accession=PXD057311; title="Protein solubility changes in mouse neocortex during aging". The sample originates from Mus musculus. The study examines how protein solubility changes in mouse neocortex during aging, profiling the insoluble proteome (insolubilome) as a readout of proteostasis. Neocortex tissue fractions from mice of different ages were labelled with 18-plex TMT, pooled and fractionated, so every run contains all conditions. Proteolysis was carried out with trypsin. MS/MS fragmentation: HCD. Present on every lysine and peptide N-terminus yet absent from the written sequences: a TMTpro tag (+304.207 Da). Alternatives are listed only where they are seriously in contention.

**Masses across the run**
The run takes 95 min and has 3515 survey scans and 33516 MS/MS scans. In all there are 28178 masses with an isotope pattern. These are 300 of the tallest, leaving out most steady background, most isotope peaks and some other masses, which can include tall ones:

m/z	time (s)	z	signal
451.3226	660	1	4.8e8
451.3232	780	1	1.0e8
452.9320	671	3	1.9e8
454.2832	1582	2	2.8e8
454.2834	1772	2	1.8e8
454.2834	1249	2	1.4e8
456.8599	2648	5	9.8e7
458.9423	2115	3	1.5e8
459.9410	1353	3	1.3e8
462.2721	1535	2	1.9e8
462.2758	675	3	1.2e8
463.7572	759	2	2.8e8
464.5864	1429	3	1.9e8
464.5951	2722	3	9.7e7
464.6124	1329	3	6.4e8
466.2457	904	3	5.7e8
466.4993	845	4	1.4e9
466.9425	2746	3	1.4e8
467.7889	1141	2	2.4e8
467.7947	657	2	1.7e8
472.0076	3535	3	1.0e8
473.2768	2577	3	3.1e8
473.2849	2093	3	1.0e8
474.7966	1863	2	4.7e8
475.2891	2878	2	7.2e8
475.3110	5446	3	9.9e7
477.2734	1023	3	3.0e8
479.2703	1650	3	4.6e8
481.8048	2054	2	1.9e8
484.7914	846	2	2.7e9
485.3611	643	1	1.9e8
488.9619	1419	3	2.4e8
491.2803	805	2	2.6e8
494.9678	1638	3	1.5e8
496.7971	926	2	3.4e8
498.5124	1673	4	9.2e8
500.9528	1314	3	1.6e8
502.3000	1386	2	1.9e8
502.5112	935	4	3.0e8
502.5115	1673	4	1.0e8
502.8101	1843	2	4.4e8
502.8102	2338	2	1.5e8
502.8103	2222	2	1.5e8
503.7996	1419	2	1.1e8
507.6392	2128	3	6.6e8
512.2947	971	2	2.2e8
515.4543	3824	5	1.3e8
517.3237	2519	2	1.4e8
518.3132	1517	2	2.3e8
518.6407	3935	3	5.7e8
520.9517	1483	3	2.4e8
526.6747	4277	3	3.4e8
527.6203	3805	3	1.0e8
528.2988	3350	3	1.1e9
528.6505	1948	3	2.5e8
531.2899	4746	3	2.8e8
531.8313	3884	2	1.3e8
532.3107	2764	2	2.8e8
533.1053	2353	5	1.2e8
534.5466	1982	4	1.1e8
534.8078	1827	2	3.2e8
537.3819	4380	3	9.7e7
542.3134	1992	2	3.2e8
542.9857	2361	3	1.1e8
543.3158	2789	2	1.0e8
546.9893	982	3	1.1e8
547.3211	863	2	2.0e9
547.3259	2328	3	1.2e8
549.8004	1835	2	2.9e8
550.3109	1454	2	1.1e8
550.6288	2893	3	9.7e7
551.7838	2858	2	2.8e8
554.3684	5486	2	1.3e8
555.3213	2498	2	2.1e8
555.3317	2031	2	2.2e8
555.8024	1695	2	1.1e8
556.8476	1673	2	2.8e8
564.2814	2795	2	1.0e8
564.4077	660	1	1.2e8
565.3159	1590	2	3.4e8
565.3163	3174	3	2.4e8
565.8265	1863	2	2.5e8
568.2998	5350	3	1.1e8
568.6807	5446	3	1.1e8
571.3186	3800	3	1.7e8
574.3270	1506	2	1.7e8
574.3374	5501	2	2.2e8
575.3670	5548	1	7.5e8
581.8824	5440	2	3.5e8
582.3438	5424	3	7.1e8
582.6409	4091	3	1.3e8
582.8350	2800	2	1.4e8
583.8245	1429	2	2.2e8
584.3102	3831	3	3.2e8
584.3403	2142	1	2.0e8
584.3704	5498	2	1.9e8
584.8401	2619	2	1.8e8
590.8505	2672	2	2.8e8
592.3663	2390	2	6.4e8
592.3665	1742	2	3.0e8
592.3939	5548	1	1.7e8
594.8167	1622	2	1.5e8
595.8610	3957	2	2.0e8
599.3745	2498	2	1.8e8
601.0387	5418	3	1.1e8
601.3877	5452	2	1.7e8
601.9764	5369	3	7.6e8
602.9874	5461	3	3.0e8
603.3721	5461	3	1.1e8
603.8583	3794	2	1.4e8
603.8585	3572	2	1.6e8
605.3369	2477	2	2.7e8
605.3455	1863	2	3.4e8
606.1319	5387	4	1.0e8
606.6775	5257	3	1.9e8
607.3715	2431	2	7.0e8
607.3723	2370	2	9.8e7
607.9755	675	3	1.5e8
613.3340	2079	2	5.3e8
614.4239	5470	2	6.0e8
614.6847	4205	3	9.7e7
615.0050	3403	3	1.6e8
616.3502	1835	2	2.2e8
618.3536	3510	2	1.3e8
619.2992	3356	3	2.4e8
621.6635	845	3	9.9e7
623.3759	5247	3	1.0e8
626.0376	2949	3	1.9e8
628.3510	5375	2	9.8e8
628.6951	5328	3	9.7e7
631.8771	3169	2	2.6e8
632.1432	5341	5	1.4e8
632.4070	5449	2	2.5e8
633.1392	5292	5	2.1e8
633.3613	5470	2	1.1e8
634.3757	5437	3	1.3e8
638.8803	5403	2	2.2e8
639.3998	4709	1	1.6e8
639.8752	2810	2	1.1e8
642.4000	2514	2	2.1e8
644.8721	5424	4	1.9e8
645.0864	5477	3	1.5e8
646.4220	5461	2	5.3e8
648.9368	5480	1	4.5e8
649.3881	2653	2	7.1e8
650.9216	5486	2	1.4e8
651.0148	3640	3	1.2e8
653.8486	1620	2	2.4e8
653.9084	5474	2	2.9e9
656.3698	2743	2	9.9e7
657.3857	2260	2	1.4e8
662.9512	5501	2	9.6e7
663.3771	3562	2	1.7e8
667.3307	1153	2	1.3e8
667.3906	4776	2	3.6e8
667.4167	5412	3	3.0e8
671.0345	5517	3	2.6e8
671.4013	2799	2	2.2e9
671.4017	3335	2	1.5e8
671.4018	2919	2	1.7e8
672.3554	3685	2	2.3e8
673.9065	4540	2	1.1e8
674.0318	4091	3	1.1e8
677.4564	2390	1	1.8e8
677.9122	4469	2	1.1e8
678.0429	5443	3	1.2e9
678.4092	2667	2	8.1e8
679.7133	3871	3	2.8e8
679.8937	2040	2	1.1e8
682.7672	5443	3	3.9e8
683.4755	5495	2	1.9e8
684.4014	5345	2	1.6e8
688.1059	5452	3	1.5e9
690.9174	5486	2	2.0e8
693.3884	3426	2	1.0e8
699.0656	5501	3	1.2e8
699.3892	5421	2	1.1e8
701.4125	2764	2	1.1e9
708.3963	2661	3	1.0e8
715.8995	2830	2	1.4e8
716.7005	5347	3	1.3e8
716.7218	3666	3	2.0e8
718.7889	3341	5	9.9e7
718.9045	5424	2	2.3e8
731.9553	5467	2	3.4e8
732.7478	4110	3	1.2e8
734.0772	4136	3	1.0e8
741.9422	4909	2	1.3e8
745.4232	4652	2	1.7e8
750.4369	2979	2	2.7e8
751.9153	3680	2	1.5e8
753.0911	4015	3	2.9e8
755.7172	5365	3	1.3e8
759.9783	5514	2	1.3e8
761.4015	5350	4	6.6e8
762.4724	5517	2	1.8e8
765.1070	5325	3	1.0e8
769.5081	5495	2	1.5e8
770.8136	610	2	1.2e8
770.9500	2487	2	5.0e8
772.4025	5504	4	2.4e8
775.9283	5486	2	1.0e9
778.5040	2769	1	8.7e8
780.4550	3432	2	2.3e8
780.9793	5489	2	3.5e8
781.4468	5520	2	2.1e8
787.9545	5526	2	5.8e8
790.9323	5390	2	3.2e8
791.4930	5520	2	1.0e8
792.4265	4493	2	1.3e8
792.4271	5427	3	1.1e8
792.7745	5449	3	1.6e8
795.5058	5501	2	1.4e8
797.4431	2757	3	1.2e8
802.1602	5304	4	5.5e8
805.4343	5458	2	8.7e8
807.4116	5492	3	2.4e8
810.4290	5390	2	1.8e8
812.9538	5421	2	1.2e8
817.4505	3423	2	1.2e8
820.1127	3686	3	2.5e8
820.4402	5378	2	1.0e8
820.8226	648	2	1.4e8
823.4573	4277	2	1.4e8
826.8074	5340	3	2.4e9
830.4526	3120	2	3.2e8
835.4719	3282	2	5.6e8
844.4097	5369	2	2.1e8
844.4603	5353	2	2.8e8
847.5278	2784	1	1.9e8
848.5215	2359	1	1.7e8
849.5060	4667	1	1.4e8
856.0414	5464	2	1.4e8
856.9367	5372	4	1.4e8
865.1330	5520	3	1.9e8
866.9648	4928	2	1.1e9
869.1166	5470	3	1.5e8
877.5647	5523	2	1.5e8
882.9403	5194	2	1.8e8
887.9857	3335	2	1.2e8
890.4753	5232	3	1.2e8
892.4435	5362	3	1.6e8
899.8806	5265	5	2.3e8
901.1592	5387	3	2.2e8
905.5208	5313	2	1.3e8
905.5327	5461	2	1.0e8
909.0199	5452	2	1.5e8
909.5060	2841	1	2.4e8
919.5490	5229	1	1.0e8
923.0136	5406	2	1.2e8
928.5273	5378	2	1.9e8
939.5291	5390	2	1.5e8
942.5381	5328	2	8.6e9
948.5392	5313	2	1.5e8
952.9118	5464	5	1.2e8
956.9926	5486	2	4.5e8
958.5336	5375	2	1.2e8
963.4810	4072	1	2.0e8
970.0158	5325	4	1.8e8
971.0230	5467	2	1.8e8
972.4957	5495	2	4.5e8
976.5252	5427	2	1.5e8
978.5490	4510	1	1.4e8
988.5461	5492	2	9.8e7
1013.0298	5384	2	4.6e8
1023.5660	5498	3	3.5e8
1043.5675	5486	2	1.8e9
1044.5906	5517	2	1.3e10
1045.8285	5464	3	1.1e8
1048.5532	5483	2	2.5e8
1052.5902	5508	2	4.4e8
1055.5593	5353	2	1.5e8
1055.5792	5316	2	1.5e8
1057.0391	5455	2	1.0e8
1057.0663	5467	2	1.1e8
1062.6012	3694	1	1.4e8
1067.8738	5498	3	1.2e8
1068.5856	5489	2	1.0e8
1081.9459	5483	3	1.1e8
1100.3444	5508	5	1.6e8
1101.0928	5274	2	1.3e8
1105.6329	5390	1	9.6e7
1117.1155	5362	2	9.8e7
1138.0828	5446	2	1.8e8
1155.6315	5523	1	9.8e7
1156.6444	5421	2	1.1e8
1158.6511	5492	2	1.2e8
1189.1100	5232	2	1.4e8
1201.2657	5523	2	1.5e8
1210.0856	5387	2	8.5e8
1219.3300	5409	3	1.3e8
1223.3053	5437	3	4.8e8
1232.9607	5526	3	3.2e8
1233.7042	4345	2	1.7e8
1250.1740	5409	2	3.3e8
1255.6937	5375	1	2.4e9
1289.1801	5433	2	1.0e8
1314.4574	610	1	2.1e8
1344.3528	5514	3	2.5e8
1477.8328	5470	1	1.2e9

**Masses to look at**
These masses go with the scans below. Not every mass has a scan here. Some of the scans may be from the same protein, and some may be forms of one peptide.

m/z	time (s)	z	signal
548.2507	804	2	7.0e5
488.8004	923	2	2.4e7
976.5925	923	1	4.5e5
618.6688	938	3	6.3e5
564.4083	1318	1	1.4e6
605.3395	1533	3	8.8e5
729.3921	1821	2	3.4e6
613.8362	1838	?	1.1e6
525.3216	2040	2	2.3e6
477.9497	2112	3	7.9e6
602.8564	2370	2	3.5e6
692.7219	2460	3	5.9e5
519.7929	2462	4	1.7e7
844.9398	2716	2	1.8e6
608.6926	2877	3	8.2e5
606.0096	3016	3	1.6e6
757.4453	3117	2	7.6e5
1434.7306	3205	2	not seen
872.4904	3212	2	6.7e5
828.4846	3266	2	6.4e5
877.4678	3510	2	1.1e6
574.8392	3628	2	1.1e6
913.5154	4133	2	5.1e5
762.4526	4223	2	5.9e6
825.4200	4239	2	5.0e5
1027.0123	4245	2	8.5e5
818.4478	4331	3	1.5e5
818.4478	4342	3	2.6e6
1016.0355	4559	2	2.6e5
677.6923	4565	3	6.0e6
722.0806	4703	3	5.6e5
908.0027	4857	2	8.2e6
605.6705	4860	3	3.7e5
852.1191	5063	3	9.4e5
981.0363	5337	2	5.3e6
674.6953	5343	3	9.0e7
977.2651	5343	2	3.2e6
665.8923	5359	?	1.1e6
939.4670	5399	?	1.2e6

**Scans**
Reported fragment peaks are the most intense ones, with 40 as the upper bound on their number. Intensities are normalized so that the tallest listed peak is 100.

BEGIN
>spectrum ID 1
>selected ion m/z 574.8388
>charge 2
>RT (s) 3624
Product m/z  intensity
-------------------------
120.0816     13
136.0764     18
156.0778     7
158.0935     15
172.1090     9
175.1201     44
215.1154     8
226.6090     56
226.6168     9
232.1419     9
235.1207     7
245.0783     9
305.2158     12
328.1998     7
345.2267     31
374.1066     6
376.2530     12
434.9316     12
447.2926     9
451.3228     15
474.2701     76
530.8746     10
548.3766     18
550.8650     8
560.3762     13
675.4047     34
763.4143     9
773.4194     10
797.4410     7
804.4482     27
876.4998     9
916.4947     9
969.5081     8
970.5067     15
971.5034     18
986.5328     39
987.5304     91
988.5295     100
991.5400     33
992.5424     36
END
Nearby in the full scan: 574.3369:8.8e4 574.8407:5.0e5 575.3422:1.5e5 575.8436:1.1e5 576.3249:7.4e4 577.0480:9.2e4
Interpretation: AALDELGR (prob. 0.99)
From: Vimentin-type intermediate filament-associated coiled-coil protein (Vmac, Q8BP01)
Peak assignments:
y1-17 158.0935
y1 175.1201
y2-17 215.1154
y2 232.1419
cleaved tag 305.2158
y3-17 328.1998
y3 345.2267
b1 376.2530
b2 447.2926
y4 474.2701
b3 560.3762
b4 675.4047
y7 773.4194
b5 804.4482

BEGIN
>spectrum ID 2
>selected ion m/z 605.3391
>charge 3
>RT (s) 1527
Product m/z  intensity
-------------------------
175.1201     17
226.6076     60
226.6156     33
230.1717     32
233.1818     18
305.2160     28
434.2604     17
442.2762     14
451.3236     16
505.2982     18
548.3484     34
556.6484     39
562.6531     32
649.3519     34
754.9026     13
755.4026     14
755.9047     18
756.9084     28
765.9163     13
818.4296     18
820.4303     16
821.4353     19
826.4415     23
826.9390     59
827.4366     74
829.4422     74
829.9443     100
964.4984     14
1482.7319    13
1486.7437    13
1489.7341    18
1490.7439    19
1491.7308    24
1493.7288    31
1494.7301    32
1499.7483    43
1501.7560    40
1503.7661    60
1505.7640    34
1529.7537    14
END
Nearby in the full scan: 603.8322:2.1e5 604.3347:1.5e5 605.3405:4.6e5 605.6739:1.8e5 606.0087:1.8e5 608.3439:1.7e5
Interpretation: AESGLSDRKDQ (prob. 0.90)
From: Protein THEM6 (Them6, Q80ZW2)
Peak assignments:
cleaved tag 305.2160
b2 505.2982
b4 649.3519
b7 964.4984

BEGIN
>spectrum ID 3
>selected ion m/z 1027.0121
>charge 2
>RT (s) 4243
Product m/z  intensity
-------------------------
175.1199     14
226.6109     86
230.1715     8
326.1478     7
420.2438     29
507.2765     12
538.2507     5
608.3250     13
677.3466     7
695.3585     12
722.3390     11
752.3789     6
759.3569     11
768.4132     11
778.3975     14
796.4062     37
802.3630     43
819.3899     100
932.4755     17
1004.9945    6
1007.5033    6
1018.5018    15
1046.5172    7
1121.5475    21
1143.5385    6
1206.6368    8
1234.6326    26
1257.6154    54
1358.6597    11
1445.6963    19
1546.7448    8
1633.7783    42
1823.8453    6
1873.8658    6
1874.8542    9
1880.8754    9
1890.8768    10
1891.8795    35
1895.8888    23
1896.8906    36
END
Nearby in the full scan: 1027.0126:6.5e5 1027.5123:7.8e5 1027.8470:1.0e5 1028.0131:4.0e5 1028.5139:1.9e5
Interpretation: DSTSTPNNLPPSMMTR (prob. 0.99)
From: MAP/microtubule affinity-regulating kinase 4 (Mark4, Q8CIP4)
Peak assignments:
y1 175.1199
int PNN 326.1478
b1 420.2438
b2 507.2765
y4 538.2507
b3 608.3250
b4-18 677.3466
b4 695.3585
y6 722.3390
a5 768.4132
b5-18 778.3975
b5 796.4062
y7-17 802.3630
y7 819.3899
y8 932.4755
b7 1007.5033
parent-17^2 1018.5018
y9 1046.5172
b8 1121.5475
y10-17 1143.5385
a9 1206.6368
b9 1234.6326
y11 1257.6154
y12 1358.6597
y13 1445.6963
y14 1546.7448
y15 1633.7783

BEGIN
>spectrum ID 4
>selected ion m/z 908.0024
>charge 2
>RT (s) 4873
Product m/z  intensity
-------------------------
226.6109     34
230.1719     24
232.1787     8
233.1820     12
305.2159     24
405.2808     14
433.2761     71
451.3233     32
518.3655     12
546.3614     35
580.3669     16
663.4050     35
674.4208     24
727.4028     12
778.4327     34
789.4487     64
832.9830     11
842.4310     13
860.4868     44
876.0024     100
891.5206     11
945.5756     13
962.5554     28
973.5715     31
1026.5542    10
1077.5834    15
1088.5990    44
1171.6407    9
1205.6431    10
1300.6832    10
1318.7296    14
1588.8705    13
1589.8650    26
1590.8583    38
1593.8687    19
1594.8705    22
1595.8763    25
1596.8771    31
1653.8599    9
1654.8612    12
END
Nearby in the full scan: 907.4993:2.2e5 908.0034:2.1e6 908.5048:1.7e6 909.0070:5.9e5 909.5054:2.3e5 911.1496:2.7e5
Interpretation: QIQDAIDM(ox)EK (prob. 0.99)
From: ATP synthase peripheral stalk subunit b, mitochondrial (Atp5pb, Q9CQQ7)
Peak assignments:
cleaved tag 305.2159
a1 405.2808
b1 433.2761
y1 451.3233
a2 518.3655
b2 546.3614
y2 580.3669
y3-64 663.4050
b3 674.4208
y3 727.4028
y4-64 778.4327
b4 789.4487
y4 842.4310
b5 860.4868
parent-64^2 876.0024
y5-64 891.5206
a6 945.5756
y6-64 962.5554
b6 973.5715
y6 1026.5542
y7-64 1077.5834
b7 1088.5990
b8-64 1171.6407
y8-64 1205.6431
b9-64 1300.6832
y9-64 1318.7296

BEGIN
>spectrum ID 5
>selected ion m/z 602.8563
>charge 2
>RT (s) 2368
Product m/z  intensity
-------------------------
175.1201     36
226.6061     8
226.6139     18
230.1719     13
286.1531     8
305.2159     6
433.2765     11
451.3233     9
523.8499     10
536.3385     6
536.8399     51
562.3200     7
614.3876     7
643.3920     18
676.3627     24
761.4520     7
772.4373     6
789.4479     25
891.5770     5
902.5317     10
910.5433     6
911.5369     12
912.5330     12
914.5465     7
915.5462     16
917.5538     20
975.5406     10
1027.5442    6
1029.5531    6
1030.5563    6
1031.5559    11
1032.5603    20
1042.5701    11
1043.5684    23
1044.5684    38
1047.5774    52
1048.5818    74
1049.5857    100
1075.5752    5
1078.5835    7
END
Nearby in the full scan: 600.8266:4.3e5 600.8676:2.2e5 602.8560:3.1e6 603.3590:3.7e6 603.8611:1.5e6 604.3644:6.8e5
Interpretation: QENLLQR (prob. 0.99)
From: Golgin subfamily A member 4 (Golga4, Q91VW5)
Peak assignments:
y1 175.1201
y2-17 286.1531
cleaved tag 305.2159
b1 433.2765
b2 562.3200
y5 643.3920
b3 676.3627
a4 761.4520
y6 772.4373
b4 789.4479
b5 902.5317

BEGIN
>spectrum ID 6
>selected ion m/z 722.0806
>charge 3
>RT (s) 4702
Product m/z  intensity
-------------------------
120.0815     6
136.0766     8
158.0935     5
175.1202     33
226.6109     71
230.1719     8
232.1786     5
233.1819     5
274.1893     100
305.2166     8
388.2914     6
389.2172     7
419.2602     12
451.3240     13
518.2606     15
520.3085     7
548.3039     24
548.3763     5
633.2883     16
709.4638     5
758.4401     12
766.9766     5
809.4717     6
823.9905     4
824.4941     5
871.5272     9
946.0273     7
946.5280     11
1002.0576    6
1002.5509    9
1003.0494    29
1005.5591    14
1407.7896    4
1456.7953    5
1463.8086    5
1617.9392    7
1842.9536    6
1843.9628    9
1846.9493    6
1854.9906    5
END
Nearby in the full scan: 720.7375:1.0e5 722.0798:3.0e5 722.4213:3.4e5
Interpretation: NEPLIIKDDEDVR (prob. 0.99)
From: Cadherin-8 (Cdh8, P97291)
Peak assignments:
y1-17 158.0935
y1 175.1202
y2 274.1893
cleaved tag 305.2166
y3 389.2172
b1 419.2602
y4 518.2606
a2 520.3085
b2 548.3039
y5 633.2883
b4 758.4401
b9^2 823.9905
b9^2 isotope 824.4941
b5 871.5272
b11^2 946.0273
b11^2 isotope 946.5280

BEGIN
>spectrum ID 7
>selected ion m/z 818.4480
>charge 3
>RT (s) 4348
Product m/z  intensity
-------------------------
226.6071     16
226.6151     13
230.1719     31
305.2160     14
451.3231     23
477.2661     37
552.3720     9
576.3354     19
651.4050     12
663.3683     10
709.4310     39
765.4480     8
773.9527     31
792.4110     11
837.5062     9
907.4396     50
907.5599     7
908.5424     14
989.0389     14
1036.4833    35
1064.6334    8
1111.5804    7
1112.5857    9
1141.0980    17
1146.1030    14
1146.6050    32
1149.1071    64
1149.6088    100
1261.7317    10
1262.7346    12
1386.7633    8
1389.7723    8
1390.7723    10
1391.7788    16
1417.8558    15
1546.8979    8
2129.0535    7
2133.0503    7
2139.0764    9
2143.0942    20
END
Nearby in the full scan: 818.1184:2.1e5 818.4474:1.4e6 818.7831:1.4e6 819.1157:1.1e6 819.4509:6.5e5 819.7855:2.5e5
Interpretation: GDVSEDEPSLGRLNQTK (prob. 0.99)
From: mRNA cap guanine-N(7) methyltransferase (Rnmt, Q9D0L8)
Peak assignments:
cleaved tag 305.2160
y1 451.3231
b2 477.2661
y2 552.3720
b3 576.3354
b4 663.3683
y10^2 709.4310
y11^2 773.9527
b5 792.4110
b6 907.4396
y5 907.5599
y15^2 989.0389
b7 1036.4833
y10 1417.8558
y11 1546.8979

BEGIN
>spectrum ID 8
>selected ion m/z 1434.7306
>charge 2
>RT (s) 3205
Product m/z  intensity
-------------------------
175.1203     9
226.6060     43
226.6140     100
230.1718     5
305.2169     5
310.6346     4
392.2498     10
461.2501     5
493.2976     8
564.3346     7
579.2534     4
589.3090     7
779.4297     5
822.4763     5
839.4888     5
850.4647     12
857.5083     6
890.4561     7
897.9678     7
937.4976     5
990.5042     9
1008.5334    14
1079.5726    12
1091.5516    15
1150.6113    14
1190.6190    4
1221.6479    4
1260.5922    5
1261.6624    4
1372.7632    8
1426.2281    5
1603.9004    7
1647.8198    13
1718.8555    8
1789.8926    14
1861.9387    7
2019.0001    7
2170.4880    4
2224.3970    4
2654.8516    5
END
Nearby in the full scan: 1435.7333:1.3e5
Interpretation: STAGTGASAAAAGGGGSAAVTTSGGVGAGAGTR (prob. 0.99)
From: Arf-GAP with GTPase, ANK repeat and PH domain-containing protein 2 (Agap2, Q3UHD9)
Peak assignments:
y1 175.1203
cleaved tag 305.2169
b1 392.2498
y5 461.2501
b2 493.2976
b3 564.3346
y7 589.3090
b6 779.4297
b7 850.4647
b8 937.4976
y12 990.5042
b9 1008.5334
b10 1079.5726
y13 1091.5516
b11 1150.6113
y14 1190.6190
b12 1221.6479
y15 1261.6624
parent-17^2 1426.2281
y21 1647.8198
y22 1718.8555
y23 1789.8926
y26 2019.0001

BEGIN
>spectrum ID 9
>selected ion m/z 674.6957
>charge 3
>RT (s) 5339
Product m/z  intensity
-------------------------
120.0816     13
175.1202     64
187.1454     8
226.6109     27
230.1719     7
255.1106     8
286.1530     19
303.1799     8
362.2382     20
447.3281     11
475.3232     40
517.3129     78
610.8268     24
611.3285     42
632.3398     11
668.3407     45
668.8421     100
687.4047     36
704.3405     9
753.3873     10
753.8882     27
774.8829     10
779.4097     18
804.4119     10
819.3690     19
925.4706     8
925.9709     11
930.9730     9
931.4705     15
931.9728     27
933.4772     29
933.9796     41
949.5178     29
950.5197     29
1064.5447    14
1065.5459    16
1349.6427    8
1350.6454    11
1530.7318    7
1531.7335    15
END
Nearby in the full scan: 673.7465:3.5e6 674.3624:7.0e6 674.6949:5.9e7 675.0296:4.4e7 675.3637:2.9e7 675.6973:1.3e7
Interpretation: GIPDDRDGLFDTIQR (prob. 0.99)
From: Ubiquitin carboxyl-terminal hydrolase 9X (Usp9x, P70398)
Peak assignments:
immonium F 120.0816
y1 175.1202
y2-17 286.1530
y2 303.1799
b1 362.2382
a2 447.3281
b2 475.3232
y4 517.3129
y10^2 610.8268
y5 632.3398
y11^2 668.3407
b4 687.4047
b11^2 753.3873
y6 779.4097
y8 949.5178
y8 isotope 950.5197
y9 1064.5447
y9 isotope 1065.5459
y13-17 1530.7318

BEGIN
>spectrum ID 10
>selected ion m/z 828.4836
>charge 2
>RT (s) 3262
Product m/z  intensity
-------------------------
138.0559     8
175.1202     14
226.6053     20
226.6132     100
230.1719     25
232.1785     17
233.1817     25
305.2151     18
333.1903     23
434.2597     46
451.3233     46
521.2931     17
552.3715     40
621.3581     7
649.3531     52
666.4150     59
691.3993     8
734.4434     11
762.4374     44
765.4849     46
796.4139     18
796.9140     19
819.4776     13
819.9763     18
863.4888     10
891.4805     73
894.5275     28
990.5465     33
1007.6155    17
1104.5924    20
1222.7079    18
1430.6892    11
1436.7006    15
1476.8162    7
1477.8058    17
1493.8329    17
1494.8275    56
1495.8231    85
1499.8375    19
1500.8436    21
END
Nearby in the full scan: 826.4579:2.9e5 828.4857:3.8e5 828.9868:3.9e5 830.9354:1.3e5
Interpretation: ESQLEVNTK (prob. 0.99)
From: Leucine zipper putative tumor suppressor 1 (Lzts1, P60853)
Peak assignments:
cleaved tag 305.2151
b1 434.2597
y1 451.3233
b2 521.2931
y2 552.3715
a3 621.3581
b3 649.3531
y3 666.4150
a4 734.4434
b4 762.4374
y4 765.4849
parent-18^2 819.4776
parent-17^2 819.9763
a5 863.4888
b5 891.4805
y5 894.5275
b6 990.5465
y6 1007.6155
b7 1104.5924
y8 1222.7079

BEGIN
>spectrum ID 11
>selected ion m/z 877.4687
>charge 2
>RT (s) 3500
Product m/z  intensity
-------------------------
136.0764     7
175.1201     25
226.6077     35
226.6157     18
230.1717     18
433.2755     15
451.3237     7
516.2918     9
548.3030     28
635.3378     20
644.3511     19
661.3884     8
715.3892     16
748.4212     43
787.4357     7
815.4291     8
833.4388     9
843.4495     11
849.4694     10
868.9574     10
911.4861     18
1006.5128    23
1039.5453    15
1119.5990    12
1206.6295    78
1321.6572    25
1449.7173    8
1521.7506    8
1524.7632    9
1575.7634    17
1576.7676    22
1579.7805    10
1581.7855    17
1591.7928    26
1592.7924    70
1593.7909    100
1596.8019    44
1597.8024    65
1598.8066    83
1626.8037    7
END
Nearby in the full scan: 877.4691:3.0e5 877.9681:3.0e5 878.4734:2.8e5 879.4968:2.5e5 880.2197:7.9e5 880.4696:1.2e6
Interpretation: QDSLYQAGAANVGR (prob. 0.99)
From: Protein LRATD1 (Lratd1, Q9D650)
Peak assignments:
immonium Y 136.0764
y1 175.1201
b1 433.2755
y5 516.2918
b2 548.3030
b3 635.3378
y7 644.3511
y8 715.3892
b4 748.4212
y9 843.4495
parent-17^2 868.9574
b5 911.4861
y10 1006.5128
b6 1039.5453
y11 1119.5990
y12 1206.6295
y13 1321.6572

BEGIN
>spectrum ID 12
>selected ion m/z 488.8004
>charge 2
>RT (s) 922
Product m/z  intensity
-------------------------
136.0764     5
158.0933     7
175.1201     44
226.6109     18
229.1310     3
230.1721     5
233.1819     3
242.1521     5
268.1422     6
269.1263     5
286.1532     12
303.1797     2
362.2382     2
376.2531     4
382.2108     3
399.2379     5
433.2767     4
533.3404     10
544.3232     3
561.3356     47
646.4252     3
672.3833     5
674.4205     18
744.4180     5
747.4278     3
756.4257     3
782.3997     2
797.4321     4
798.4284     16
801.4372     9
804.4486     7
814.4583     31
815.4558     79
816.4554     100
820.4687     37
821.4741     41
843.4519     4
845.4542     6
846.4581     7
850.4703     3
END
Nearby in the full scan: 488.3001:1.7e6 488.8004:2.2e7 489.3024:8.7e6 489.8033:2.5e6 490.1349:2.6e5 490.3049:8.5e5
Interpretation: GAGALQR (prob. 0.98)
From: Arf-GAP with GTPase, ANK repeat and PH domain-containing protein 2 (Agap2, Q3UHD9)
Peak assignments:
y1-17 158.0933
y1 175.1201
int GAL 242.1521
y2-17 286.1532
y2 303.1797
b1 362.2382
y3-17 399.2379
b2 433.2767
a4 533.3404
y5 544.3232
b4 561.3356
a5 646.4252
b5 674.4205

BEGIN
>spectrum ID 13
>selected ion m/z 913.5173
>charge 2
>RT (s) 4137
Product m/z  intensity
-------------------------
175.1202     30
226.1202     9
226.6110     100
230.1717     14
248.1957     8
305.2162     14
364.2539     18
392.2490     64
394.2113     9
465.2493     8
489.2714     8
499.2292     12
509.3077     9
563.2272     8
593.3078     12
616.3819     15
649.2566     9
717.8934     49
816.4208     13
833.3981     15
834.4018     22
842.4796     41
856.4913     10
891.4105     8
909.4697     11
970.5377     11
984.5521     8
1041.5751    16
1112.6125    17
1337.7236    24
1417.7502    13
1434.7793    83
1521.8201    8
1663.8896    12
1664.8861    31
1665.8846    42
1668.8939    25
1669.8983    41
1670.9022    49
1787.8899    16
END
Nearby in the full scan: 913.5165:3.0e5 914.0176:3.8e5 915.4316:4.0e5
Interpretation: SPPQAAQPELSLQR (prob. 0.99)
From: Receptor-type tyrosine-protein phosphatase-like N (Ptprn, Q60673)
Peak assignments:
y1 175.1202
int PQ 226.1202
cleaved tag 305.2162
a1 364.2539
b1 392.2490
int PPQA 394.2113
int PPQAA 465.2493
int PPQAAQ 593.3078
y5 616.3819
y13^2 717.8934
y7 842.4796
b6 856.4913
y8 970.5377
b7 984.5521
y9 1041.5751
y10 1112.6125
y12 1337.7236
y13-17 1417.7502
y13 1434.7793

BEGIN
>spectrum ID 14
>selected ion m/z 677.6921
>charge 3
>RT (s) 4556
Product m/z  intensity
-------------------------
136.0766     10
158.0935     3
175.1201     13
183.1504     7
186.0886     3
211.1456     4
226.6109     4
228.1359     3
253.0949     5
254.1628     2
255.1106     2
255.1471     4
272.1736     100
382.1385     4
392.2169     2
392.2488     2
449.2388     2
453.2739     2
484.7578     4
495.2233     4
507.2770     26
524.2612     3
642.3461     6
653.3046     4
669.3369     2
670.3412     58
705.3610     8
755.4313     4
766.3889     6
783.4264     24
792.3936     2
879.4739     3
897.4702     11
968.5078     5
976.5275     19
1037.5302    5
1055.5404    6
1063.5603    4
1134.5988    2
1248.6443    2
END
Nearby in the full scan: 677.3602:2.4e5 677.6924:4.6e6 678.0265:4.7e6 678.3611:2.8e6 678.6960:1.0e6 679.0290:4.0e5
Interpretation: SDYINASPIIEHDPR (prob. 0.99)
From: Receptor-type tyrosine-protein phosphatase-like N (Ptprn, Q60673)
Peak assignments:
immonium Y 136.0766
y1-17 158.0935
y1 175.1201
int PI-28 183.1504
int NA 186.0886
int PI 211.1456
int IN 228.1359
int HD 253.0949
y2-18 254.1628
y2-17 255.1471
y2 272.1736
int EHD 382.1385
b1 392.2488
int PIIE 453.2739
int IEHD 495.2233
b2 507.2770
y4 524.2612
a3 642.3461
y5 653.3046
b3 670.3412
int PIIEHD 705.3610
a4 755.4313
y6 766.3889
b4 783.4264
y7 879.4739
b5 897.4702
b6 968.5078
y8 976.5275
b7-18 1037.5302
b7 1055.5404
y9 1063.5603
y10 1134.5988
y11 1248.6443

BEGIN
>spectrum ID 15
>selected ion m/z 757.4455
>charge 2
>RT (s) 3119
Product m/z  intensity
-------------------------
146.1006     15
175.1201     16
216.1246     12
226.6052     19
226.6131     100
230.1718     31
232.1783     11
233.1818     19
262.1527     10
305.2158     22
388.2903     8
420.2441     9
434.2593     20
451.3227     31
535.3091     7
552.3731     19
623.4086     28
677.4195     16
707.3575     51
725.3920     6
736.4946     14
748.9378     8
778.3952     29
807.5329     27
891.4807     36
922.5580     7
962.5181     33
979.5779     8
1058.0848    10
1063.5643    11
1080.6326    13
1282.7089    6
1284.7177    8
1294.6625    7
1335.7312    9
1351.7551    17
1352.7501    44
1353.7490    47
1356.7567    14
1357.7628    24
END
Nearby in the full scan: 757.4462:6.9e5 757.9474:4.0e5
Interpretation: ETGDALATK (prob. 0.99)
From: Zinc finger and BTB domain-containing protein 38 (Zbtb38, Q3LR78)
Peak assignments:
cleaved tag 305.2158
b1 434.2593
y1 451.3227
b2 535.3091
y2 552.3731
y3 623.4086
b4 707.3575
y4 736.4946
parent-17^2 748.9378
b5 778.3952
y5 807.5329
b6 891.4807
y6 922.5580
b7 962.5181
y7 979.5779
b8 1063.5643
y8 1080.6326

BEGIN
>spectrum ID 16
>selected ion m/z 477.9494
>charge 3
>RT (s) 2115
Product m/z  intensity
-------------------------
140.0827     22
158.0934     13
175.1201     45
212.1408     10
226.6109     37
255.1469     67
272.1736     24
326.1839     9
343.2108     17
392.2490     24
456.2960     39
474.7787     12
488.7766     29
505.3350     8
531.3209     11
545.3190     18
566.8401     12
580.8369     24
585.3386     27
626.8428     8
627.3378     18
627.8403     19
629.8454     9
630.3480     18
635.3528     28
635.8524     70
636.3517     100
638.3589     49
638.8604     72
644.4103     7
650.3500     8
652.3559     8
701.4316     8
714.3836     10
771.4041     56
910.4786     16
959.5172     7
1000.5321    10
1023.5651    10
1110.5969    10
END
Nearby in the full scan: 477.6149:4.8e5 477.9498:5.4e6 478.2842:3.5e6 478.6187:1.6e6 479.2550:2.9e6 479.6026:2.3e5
Interpretation: SLRGEELAPR (prob. 0.99)
From: Leucine rich adaptor protein 1-like (Lurap1l, Q8K2P1)
Peak assignments:
y1-17 158.0934
y1 175.1201
y2-17 255.1469
y2 272.1736
y3-17 326.1839
y3 343.2108
b1 392.2490
y4 456.2960
b6^2 488.7766
b2 505.3350
b7^2 545.3190
b8^2 580.8369
y5 585.3386
b3-17 644.4103
b4-17 701.4316
y6 714.3836
y7 771.4041
y8-17 910.4786
b6-17 959.5172
y9-17 1023.5651

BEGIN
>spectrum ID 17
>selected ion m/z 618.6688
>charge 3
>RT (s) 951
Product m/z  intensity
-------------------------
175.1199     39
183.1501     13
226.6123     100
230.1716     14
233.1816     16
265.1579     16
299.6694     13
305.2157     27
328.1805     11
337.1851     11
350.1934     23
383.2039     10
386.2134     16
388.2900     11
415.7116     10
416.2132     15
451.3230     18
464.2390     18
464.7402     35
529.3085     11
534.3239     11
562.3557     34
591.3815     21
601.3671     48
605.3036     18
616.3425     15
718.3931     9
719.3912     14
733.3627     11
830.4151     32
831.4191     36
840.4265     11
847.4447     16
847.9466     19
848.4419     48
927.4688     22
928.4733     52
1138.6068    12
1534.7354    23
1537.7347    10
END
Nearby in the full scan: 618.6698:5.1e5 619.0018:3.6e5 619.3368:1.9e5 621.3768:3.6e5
Interpretation: SHSTPLPPQGSGQTR (prob. 0.99)
From: Neuronal tyrosine-phosphorylated phosphoinositide-3-kinase adapter 1 (Nyap1, Q6PFX7)
Peak assignments:
y1 175.1199
b2^2 265.1579
b3-18^2 299.6694
cleaved tag 305.2157
b4-18^2 350.1934
y3-18 386.2134
y8^2 415.7116
y9^2 464.2390
b2 529.3085
y6 605.3036
b3 616.3425
y7 733.3627
y8 830.4151
y9 927.4688

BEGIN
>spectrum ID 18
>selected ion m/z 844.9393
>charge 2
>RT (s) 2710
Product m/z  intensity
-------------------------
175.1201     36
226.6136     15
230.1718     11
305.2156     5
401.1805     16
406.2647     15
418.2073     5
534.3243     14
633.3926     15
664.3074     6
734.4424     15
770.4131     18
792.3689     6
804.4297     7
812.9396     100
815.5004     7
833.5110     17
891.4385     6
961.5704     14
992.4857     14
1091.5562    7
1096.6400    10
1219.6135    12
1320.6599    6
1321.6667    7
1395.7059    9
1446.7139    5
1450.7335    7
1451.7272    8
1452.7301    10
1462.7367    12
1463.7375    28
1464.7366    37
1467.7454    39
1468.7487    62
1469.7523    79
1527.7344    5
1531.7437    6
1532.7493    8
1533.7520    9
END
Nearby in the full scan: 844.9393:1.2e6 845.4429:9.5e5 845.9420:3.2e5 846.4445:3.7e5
Interpretation: TQVTVQYM(ox)QDR (prob. 0.99)
From: S-adenosylmethionine synthase isoform type-2 (Mat2a, Q3THS6)
Peak assignments:
y1 175.1201
cleaved tag 305.2156
y3-17 401.1805
b1 406.2647
y3 418.2073
b2 534.3243
b3 633.3926
y5-64 664.3074
b4 734.4424
y6-64 792.3689
parent-64^2 812.9396
b5-18 815.5004
b5 833.5110
y7-64 891.4385
b6 961.5704
y8-64 992.4857
y9-64 1091.5562
y10-64 1219.6135

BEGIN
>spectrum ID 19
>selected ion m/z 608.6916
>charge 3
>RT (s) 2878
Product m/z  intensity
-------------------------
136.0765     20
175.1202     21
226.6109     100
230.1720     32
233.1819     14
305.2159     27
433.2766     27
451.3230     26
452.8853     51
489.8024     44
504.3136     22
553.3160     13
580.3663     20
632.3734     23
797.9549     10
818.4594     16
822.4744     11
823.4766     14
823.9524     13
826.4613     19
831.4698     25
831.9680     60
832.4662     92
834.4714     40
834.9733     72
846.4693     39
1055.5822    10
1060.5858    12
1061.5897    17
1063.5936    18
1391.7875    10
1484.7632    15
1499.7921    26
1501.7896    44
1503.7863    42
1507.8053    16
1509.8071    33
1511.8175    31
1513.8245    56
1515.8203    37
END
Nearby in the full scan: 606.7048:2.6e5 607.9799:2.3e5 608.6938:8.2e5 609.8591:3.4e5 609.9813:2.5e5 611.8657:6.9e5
Interpretation: QAQVDLEREK (prob. 0.99)
From: Huntingtin-interacting protein 1 (Hip1, Q8VD75)
Peak assignments:
cleaved tag 305.2159
b1 433.2766
y1 451.3230
y5^2 489.8024
b2 504.3136
y2 580.3663
b3 632.3734
b5 846.4693
y9 1391.7875

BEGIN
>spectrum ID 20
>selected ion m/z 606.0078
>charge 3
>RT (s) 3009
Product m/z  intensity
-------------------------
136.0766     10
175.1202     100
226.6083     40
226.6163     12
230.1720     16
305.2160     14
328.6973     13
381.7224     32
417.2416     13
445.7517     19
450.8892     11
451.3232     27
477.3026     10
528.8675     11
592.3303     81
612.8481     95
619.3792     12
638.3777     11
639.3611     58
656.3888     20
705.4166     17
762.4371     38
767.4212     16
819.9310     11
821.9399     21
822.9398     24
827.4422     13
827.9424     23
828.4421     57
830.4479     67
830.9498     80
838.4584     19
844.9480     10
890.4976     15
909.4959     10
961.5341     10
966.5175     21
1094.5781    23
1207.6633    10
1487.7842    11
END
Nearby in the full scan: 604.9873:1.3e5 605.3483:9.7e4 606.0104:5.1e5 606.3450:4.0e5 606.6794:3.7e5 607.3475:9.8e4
Interpretation: ATAAAESSDGSIK (prob. 0.70)
From: Kalirin (Kalrn, A2CG49), if the peptide is right
Peak assignments:
cleaved tag 305.2160
y1 451.3232
b2 477.3026
b4 619.3792

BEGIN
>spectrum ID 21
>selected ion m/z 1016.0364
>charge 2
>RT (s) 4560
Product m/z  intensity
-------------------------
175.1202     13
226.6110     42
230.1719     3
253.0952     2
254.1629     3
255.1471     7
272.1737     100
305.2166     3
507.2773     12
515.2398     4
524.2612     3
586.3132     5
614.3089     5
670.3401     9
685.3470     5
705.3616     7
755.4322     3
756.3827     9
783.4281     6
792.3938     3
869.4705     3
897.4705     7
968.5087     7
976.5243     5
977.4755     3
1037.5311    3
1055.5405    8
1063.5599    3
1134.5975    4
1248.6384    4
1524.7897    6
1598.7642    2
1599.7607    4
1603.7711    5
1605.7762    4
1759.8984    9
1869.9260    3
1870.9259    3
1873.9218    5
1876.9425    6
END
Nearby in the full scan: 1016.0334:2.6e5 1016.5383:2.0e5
Same neutral mass as scan 14, in a different charge state and at about the same time. Recurring here: that scan's b7, y1, y2, y4, y8, y9, y10 and y11.
Interpretation: SDYINASPIIEHDPR (prob. 0.99)
From: Receptor-type tyrosine-protein phosphatase-like N (Ptprn, Q60673)
Peak assignments:
y1 175.1202
int HD 253.0952
y2-18 254.1629
y2-17 255.1471
y2 272.1737
cleaved tag 305.2166
b2 507.2773
y4 524.2612
b3 670.3401
int PIIEHD 705.3616
a4 755.4322
b4 783.4281
a5 869.4705
b5 897.4705
b6 968.5087
y8 976.5243
b7-18 1037.5311
b7 1055.5405
y9 1063.5599
y10 1134.5975
y11 1248.6384
y13 1524.7897
b13 1759.8984

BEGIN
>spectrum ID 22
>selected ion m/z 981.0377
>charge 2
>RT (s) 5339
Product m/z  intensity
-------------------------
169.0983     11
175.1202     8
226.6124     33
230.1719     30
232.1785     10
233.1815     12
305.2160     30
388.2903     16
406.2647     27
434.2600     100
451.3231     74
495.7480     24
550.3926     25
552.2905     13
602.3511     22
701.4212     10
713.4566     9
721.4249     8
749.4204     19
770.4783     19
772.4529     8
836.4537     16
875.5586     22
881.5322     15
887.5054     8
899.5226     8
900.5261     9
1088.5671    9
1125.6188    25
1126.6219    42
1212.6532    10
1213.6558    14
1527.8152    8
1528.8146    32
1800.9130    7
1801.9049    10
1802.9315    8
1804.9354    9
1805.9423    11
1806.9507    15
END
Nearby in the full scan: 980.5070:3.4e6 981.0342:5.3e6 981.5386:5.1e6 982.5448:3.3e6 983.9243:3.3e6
Interpretation: EPAFSPEEGYVK (prob. 0.99)
From: Echinoderm microtubule-associated protein-like 1 (Eml1, Q05BC3)
Peak assignments:
int PA 169.0983
cleaved tag 305.2160
a1 406.2647
b1 434.2600
y1 451.3231
y2 550.3926
b3 602.3511
y3 713.4566
a4 721.4249
b4 749.4204
y4 770.4783
b5 836.4537
y5 899.5226
y5 isotope 900.5261
y7 1125.6188
y8 1212.6532
y8 isotope 1213.6558
y11 1527.8152

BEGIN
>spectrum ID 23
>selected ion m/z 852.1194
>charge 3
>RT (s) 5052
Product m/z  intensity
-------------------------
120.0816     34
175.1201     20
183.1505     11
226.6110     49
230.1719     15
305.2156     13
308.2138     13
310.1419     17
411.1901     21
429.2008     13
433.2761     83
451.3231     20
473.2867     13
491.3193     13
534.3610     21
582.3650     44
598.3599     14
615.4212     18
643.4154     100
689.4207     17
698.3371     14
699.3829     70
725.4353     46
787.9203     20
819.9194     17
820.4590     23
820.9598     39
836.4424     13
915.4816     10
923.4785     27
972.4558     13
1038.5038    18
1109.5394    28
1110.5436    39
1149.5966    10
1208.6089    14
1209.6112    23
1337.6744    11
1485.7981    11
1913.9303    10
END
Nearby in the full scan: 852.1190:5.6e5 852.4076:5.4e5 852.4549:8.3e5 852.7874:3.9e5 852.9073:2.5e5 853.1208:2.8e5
Interpretation: QPIPTETFQVADSHPEVAQR (prob. 0.99)
From: Semaphorin-7A (Sema7a, Q9QUR8)
Peak assignments:
immonium F 120.0816
y1 175.1201
cleaved tag 305.2156
int PTET 429.2008
b1 433.2761
y4 473.2867
a3 615.4212
b3 643.4154
y6 699.3829
y7 836.4424
y8 923.4785
y9 1038.5038
y10 1109.5394
y11 1208.6089

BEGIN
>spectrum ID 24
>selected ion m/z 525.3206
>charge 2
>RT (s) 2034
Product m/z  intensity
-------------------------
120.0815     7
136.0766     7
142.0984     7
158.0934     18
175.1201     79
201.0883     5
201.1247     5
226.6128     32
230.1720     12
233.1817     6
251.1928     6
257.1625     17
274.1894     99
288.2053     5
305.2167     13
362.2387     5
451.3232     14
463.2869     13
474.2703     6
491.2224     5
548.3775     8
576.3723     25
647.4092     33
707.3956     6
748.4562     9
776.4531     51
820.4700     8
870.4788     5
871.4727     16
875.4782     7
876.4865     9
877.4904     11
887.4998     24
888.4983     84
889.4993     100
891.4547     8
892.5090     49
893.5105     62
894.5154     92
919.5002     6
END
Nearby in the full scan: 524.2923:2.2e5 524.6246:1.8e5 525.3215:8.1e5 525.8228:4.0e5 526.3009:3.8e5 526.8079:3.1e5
Interpretation: GTLAEVR (prob. 0.99)
From: N-lysine methyltransferase SMYD2 (Smyd2, Q8R5A0)
Peak assignments:
y1-17 158.0934
y1 175.1201
y2-17 257.1625
y2 274.1894
cleaved tag 305.2167
b1 362.2387
b2 463.2869
y4 474.2703
a3 548.3775
b3 576.3723
b4 647.4092
a5 748.4562
b5 776.4531

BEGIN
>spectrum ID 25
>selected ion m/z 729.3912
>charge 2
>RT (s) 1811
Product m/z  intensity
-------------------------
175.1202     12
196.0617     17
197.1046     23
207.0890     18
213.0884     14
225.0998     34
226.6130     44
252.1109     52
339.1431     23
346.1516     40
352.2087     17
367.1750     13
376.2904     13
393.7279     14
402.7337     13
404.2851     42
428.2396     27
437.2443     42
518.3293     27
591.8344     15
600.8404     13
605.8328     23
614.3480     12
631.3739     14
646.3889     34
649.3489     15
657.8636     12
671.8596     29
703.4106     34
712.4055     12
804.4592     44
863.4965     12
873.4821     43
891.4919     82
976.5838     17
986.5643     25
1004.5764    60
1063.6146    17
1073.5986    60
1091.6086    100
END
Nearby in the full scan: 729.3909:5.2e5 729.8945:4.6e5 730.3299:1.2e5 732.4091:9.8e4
Interpretation: VNQGTSLSHNP (prob. 0.99)
From: Kalirin (Kalrn, A2CG49)
Peak assignments:
int SH-28 197.1046
int SH-18 207.0890
y2-17 213.0884
int SH 225.0998
int HN 252.1109
int SHN 339.1431
y3 367.1750
a1 376.2904
b1 404.2851
b2 518.3293
b9-18^2 605.8328
b3 646.3889
b10^2 671.8596
b4 703.4106
b5 804.4592
a6 863.4965
b6-18 873.4821
b6 891.4919
a7 976.5838
b7-18 986.5643
b7 1004.5764
a8 1063.6146
b8-18 1073.5986
b8 1091.6086

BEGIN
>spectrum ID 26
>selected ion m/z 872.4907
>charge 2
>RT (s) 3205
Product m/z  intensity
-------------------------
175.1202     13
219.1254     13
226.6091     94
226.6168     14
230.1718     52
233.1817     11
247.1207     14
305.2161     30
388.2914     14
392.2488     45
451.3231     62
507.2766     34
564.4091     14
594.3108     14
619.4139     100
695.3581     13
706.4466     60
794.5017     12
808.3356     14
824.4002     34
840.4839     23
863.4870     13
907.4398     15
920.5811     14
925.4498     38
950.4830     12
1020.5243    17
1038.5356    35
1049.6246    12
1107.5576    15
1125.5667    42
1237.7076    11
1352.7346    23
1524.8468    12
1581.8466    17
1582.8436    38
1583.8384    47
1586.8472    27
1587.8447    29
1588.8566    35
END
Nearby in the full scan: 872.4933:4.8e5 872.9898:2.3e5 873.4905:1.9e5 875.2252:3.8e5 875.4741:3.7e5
Interpretation: SPTSTGDTELK (prob. 0.90)
From: MAP/microtubule affinity-regulating kinase 4 (Mark4, Q8CIP4)
Peak assignments:
cleaved tag 305.2161
b1 392.2488
y1 451.3231
y2 564.4091
y4 794.5017
parent-18^2 863.4870
b7 950.4830
y10 1352.7346

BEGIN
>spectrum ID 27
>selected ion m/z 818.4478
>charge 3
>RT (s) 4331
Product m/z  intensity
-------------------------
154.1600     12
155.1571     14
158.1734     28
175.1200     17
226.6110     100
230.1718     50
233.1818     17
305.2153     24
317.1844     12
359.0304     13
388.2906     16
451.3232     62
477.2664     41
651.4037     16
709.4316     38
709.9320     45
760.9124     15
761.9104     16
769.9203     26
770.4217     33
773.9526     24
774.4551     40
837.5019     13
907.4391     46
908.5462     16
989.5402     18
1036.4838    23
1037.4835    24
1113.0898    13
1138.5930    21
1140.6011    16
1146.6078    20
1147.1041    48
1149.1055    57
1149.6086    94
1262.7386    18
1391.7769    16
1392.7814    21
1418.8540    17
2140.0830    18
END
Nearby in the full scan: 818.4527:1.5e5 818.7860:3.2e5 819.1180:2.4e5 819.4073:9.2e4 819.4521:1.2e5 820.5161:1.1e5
Same precursor as scan 7 and at about the same time. The peaks in common include scan 7's b2, b6, b7, y1, y10^2 and y11^2.
Interpretation: GDVSEDEPSLGRLNQTK (prob. 0.90)
From: mRNA cap guanine-N(7) methyltransferase (Rnmt, Q9D0L8)
Peak assignments:
cleaved tag 305.2153
y1 451.3232
b2 477.2664
y10^2 709.4316
y10^2 isotope 709.9320
y11^2 773.9526
y11^2 isotope 774.4551
b6 907.4391
b7 1036.4838
b7 isotope 1037.4835

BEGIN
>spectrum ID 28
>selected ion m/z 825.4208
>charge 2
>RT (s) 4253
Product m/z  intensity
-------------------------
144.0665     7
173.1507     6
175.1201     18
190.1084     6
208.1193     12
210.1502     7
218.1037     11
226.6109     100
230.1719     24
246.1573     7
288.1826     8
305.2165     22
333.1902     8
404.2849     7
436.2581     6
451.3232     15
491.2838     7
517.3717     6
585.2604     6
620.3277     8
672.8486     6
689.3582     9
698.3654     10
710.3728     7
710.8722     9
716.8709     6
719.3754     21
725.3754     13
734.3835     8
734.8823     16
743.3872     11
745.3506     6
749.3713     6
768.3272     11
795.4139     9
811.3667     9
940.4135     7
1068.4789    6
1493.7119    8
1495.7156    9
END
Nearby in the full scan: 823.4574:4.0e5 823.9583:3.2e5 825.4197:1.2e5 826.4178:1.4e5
Interpretation: MEMDEQMK (prob. 0.90)
From: Golgin subfamily A member 4 (Golga4, Q91VW5)
Peak assignments:
cleaved tag 305.2165
b1 436.2581
y1 451.3232
b4 811.3667
b5 940.4135
b6 1068.4789

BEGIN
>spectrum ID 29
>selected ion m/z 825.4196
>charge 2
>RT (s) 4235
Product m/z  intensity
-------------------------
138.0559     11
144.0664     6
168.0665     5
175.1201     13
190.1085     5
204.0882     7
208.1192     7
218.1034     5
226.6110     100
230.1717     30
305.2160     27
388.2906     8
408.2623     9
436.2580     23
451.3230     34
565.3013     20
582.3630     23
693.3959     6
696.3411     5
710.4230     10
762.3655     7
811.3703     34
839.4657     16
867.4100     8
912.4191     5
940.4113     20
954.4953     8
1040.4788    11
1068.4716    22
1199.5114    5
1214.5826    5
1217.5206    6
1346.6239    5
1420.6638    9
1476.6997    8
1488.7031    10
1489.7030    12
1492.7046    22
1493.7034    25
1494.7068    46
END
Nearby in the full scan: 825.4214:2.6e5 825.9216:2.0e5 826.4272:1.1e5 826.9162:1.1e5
Same precursor as scan 28 and at about the same time. Shared peaks include that scan's b1, b4, b5, b6 and y1.
Interpretation: MEMDEQMK (prob. 0.99)
From: Golgin subfamily A member 4 (Golga4, Q91VW5)
Peak assignments:
cleaved tag 305.2160
a1 408.2623
b1 436.2580
y1 451.3230
b2 565.3013
y2 582.3630
y3-17 693.3959
b3 696.3411
y3 710.4230
b4 811.3703
y4 839.4657
a5 912.4191
b5 940.4113
y5 954.4953
a6 1040.4788
b6 1068.4716
b7 1199.5114
y7 1214.5826

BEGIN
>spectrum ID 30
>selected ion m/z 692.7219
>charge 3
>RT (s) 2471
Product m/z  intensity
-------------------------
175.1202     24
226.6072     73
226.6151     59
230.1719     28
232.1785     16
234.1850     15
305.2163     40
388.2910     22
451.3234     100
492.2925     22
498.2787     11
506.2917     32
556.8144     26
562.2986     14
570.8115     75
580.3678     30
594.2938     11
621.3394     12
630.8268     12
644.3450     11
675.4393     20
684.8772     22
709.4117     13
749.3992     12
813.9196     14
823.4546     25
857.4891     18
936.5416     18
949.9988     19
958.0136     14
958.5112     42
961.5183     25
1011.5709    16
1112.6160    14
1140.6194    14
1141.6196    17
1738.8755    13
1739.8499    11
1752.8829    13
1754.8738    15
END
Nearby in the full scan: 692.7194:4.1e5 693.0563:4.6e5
Interpretation: LRDANHEINEEK (prob. 0.99)
From: Kalirin (Kalrn, A2CG49)
Peak assignments:
cleaved tag 305.2163
y1 451.3234
b6^2 506.2917
b7-17^2 562.2986
b7^2 570.8115
y2 580.3678
y3 709.4117
y4 823.4546
b5-17 857.4891
y5 936.5416
b6 1011.5709
a7 1112.6160
b7 1140.6194
b7 isotope 1141.6196

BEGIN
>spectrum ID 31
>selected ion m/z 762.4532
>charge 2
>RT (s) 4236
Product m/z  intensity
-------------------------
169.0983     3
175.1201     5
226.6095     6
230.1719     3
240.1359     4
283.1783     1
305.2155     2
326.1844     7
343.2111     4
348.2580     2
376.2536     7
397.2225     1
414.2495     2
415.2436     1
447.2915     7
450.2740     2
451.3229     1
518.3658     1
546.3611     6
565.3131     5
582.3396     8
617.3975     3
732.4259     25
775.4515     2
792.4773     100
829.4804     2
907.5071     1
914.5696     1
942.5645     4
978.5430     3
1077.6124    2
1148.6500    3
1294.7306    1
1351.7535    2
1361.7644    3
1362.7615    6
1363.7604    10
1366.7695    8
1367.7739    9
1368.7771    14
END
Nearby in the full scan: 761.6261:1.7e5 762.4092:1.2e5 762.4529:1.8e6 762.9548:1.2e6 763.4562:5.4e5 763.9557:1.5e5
Interpretation: AAVADPIPAAPAR (prob. 0.99)
From: Alpha-tubulin N-acetyltransferase 1 (Atat1, Q8K341)
Peak assignments:
int PA 169.0983
y1 175.1201
int PAA 240.1359
cleaved tag 305.2155
y3-17 326.1844
y3 343.2111
a1 348.2580
b1 376.2536
y4-17 397.2225
y4 414.2495
b2 447.2915
int PIPAA 450.2740
a3 518.3658
b3 546.3611
y6-17 565.3131
y6 582.3396
b4 617.3975
b5 732.4259
y8-17 775.4515
y8 792.4773
b6 829.4804
y9 907.5071
a7 914.5696
b7 942.5645
y10 978.5430
y11 1077.6124
y12 1148.6500

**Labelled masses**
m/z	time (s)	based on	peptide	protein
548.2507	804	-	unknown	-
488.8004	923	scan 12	GAGALQR	Agap2
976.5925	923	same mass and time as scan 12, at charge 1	GAGALQR	Agap2
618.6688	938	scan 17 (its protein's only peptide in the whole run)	SHSTPLPPQGSGQTR	Nyap1 (rests on one peptide)
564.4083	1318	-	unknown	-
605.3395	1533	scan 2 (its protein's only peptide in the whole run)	AESGLSDRKDQ	Them6 (rests on one peptide)
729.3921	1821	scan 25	VNQGTSLSHNP	Kalrn
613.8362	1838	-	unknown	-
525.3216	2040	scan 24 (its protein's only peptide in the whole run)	GTLAEVR	Smyd2 (rests on one peptide)
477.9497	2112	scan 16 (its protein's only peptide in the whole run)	SLRGEELAPR	Lurap1l (rests on one peptide)
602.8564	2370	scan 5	QENLLQR	Golga4
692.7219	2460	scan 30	LRDANHEINEEK	Kalrn
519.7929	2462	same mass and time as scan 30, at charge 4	LRDANHEINEEK	Kalrn
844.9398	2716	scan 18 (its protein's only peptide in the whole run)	TQVTVQYM(ox)QDR	Mat2a (rests on one peptide)
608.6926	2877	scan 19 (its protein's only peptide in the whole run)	QAQVDLEREK	Hip1 (rests on one peptide)
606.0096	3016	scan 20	ATAAAESSDGSIK (uncertain)	Kalrn, if the peptide is right
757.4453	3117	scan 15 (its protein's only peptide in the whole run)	ETGDALATK	Zbtb38 (rests on one peptide)
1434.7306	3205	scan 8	STAGTGASAAAAGGGGSAAVTTSGGVGAGAGTR	Agap2
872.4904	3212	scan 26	SPTSTGDTELK	Mark4
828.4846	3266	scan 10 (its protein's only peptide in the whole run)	ESQLEVNTK	Lzts1 (rests on one peptide)
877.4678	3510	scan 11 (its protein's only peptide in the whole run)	QDSLYQAGAANVGR	Lratd1 (rests on one peptide)
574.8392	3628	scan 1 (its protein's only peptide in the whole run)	AALDELGR	Vmac (rests on one peptide)
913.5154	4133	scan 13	SPPQAAQPELSLQR	Ptprn
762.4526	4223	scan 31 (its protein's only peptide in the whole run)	AAVADPIPAAPAR	Atat1 (rests on one peptide)
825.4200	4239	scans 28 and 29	MEMDEQMK	Golga4
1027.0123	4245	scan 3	DSTSTPNNLPPSMMTR	Mark4
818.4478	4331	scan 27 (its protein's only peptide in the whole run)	GDVSEDEPSLGRLNQTK	Rnmt (rests on one peptide)
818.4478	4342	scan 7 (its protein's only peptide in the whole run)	GDVSEDEPSLGRLNQTK	Rnmt (rests on one peptide)
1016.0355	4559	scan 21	SDYINASPIIEHDPR	Ptprn
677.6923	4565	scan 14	SDYINASPIIEHDPR	Ptprn
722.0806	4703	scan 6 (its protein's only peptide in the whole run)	NEPLIIKDDEDVR	Cdh8 (rests on one peptide)
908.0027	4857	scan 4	QIQDAIDM(ox)EK	Atp5pb
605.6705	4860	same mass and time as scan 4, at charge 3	QIQDAIDM(ox)EK	Atp5pb
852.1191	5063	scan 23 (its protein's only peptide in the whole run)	QPIPTETFQVADSHPEVAQR	Sema7a (rests on one peptide)
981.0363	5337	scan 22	EPAFSPEEGYVK	Eml1
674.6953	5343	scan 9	GIPDDRDGLFDTIQR	Usp9x
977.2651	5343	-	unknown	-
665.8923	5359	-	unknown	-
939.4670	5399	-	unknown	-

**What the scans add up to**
- Scans 3 and 26: 2 peptides of MAP/microtubule affinity-regulating kinase 4 (Mark4, Q8CIP4). These scans cover residues 438-448 and 493-508 of its 752 residues.
- Scans 5, 28 and 29: 2 peptides of Golgin subfamily A member 4 (Golga4, Q91VW5). These scans cover residues 311-317 and 455-462 of its 2238 residues.
- Scans 8 and 12: 2 peptides of Arf-GAP with GTPase, ANK repeat and PH domain-containing protein 2 (Agap2, Q3UHD9). These scans cover residues 4-10 and 226-258 of its 1186 residues.
- Scans 13, 14 and 21: 2 peptides of Receptor-type tyrosine-protein phosphatase-like N (Ptprn, Q60673). These scans cover residues 323-336 and 762-776 of its 979 residues.
- Scans 25 and 30: 2 peptides of Kalirin (Kalrn, A2CG49). These scans cover residues 1237-1248 and 2954-2964 of its 2964 residues. Scan 20 may belong here too.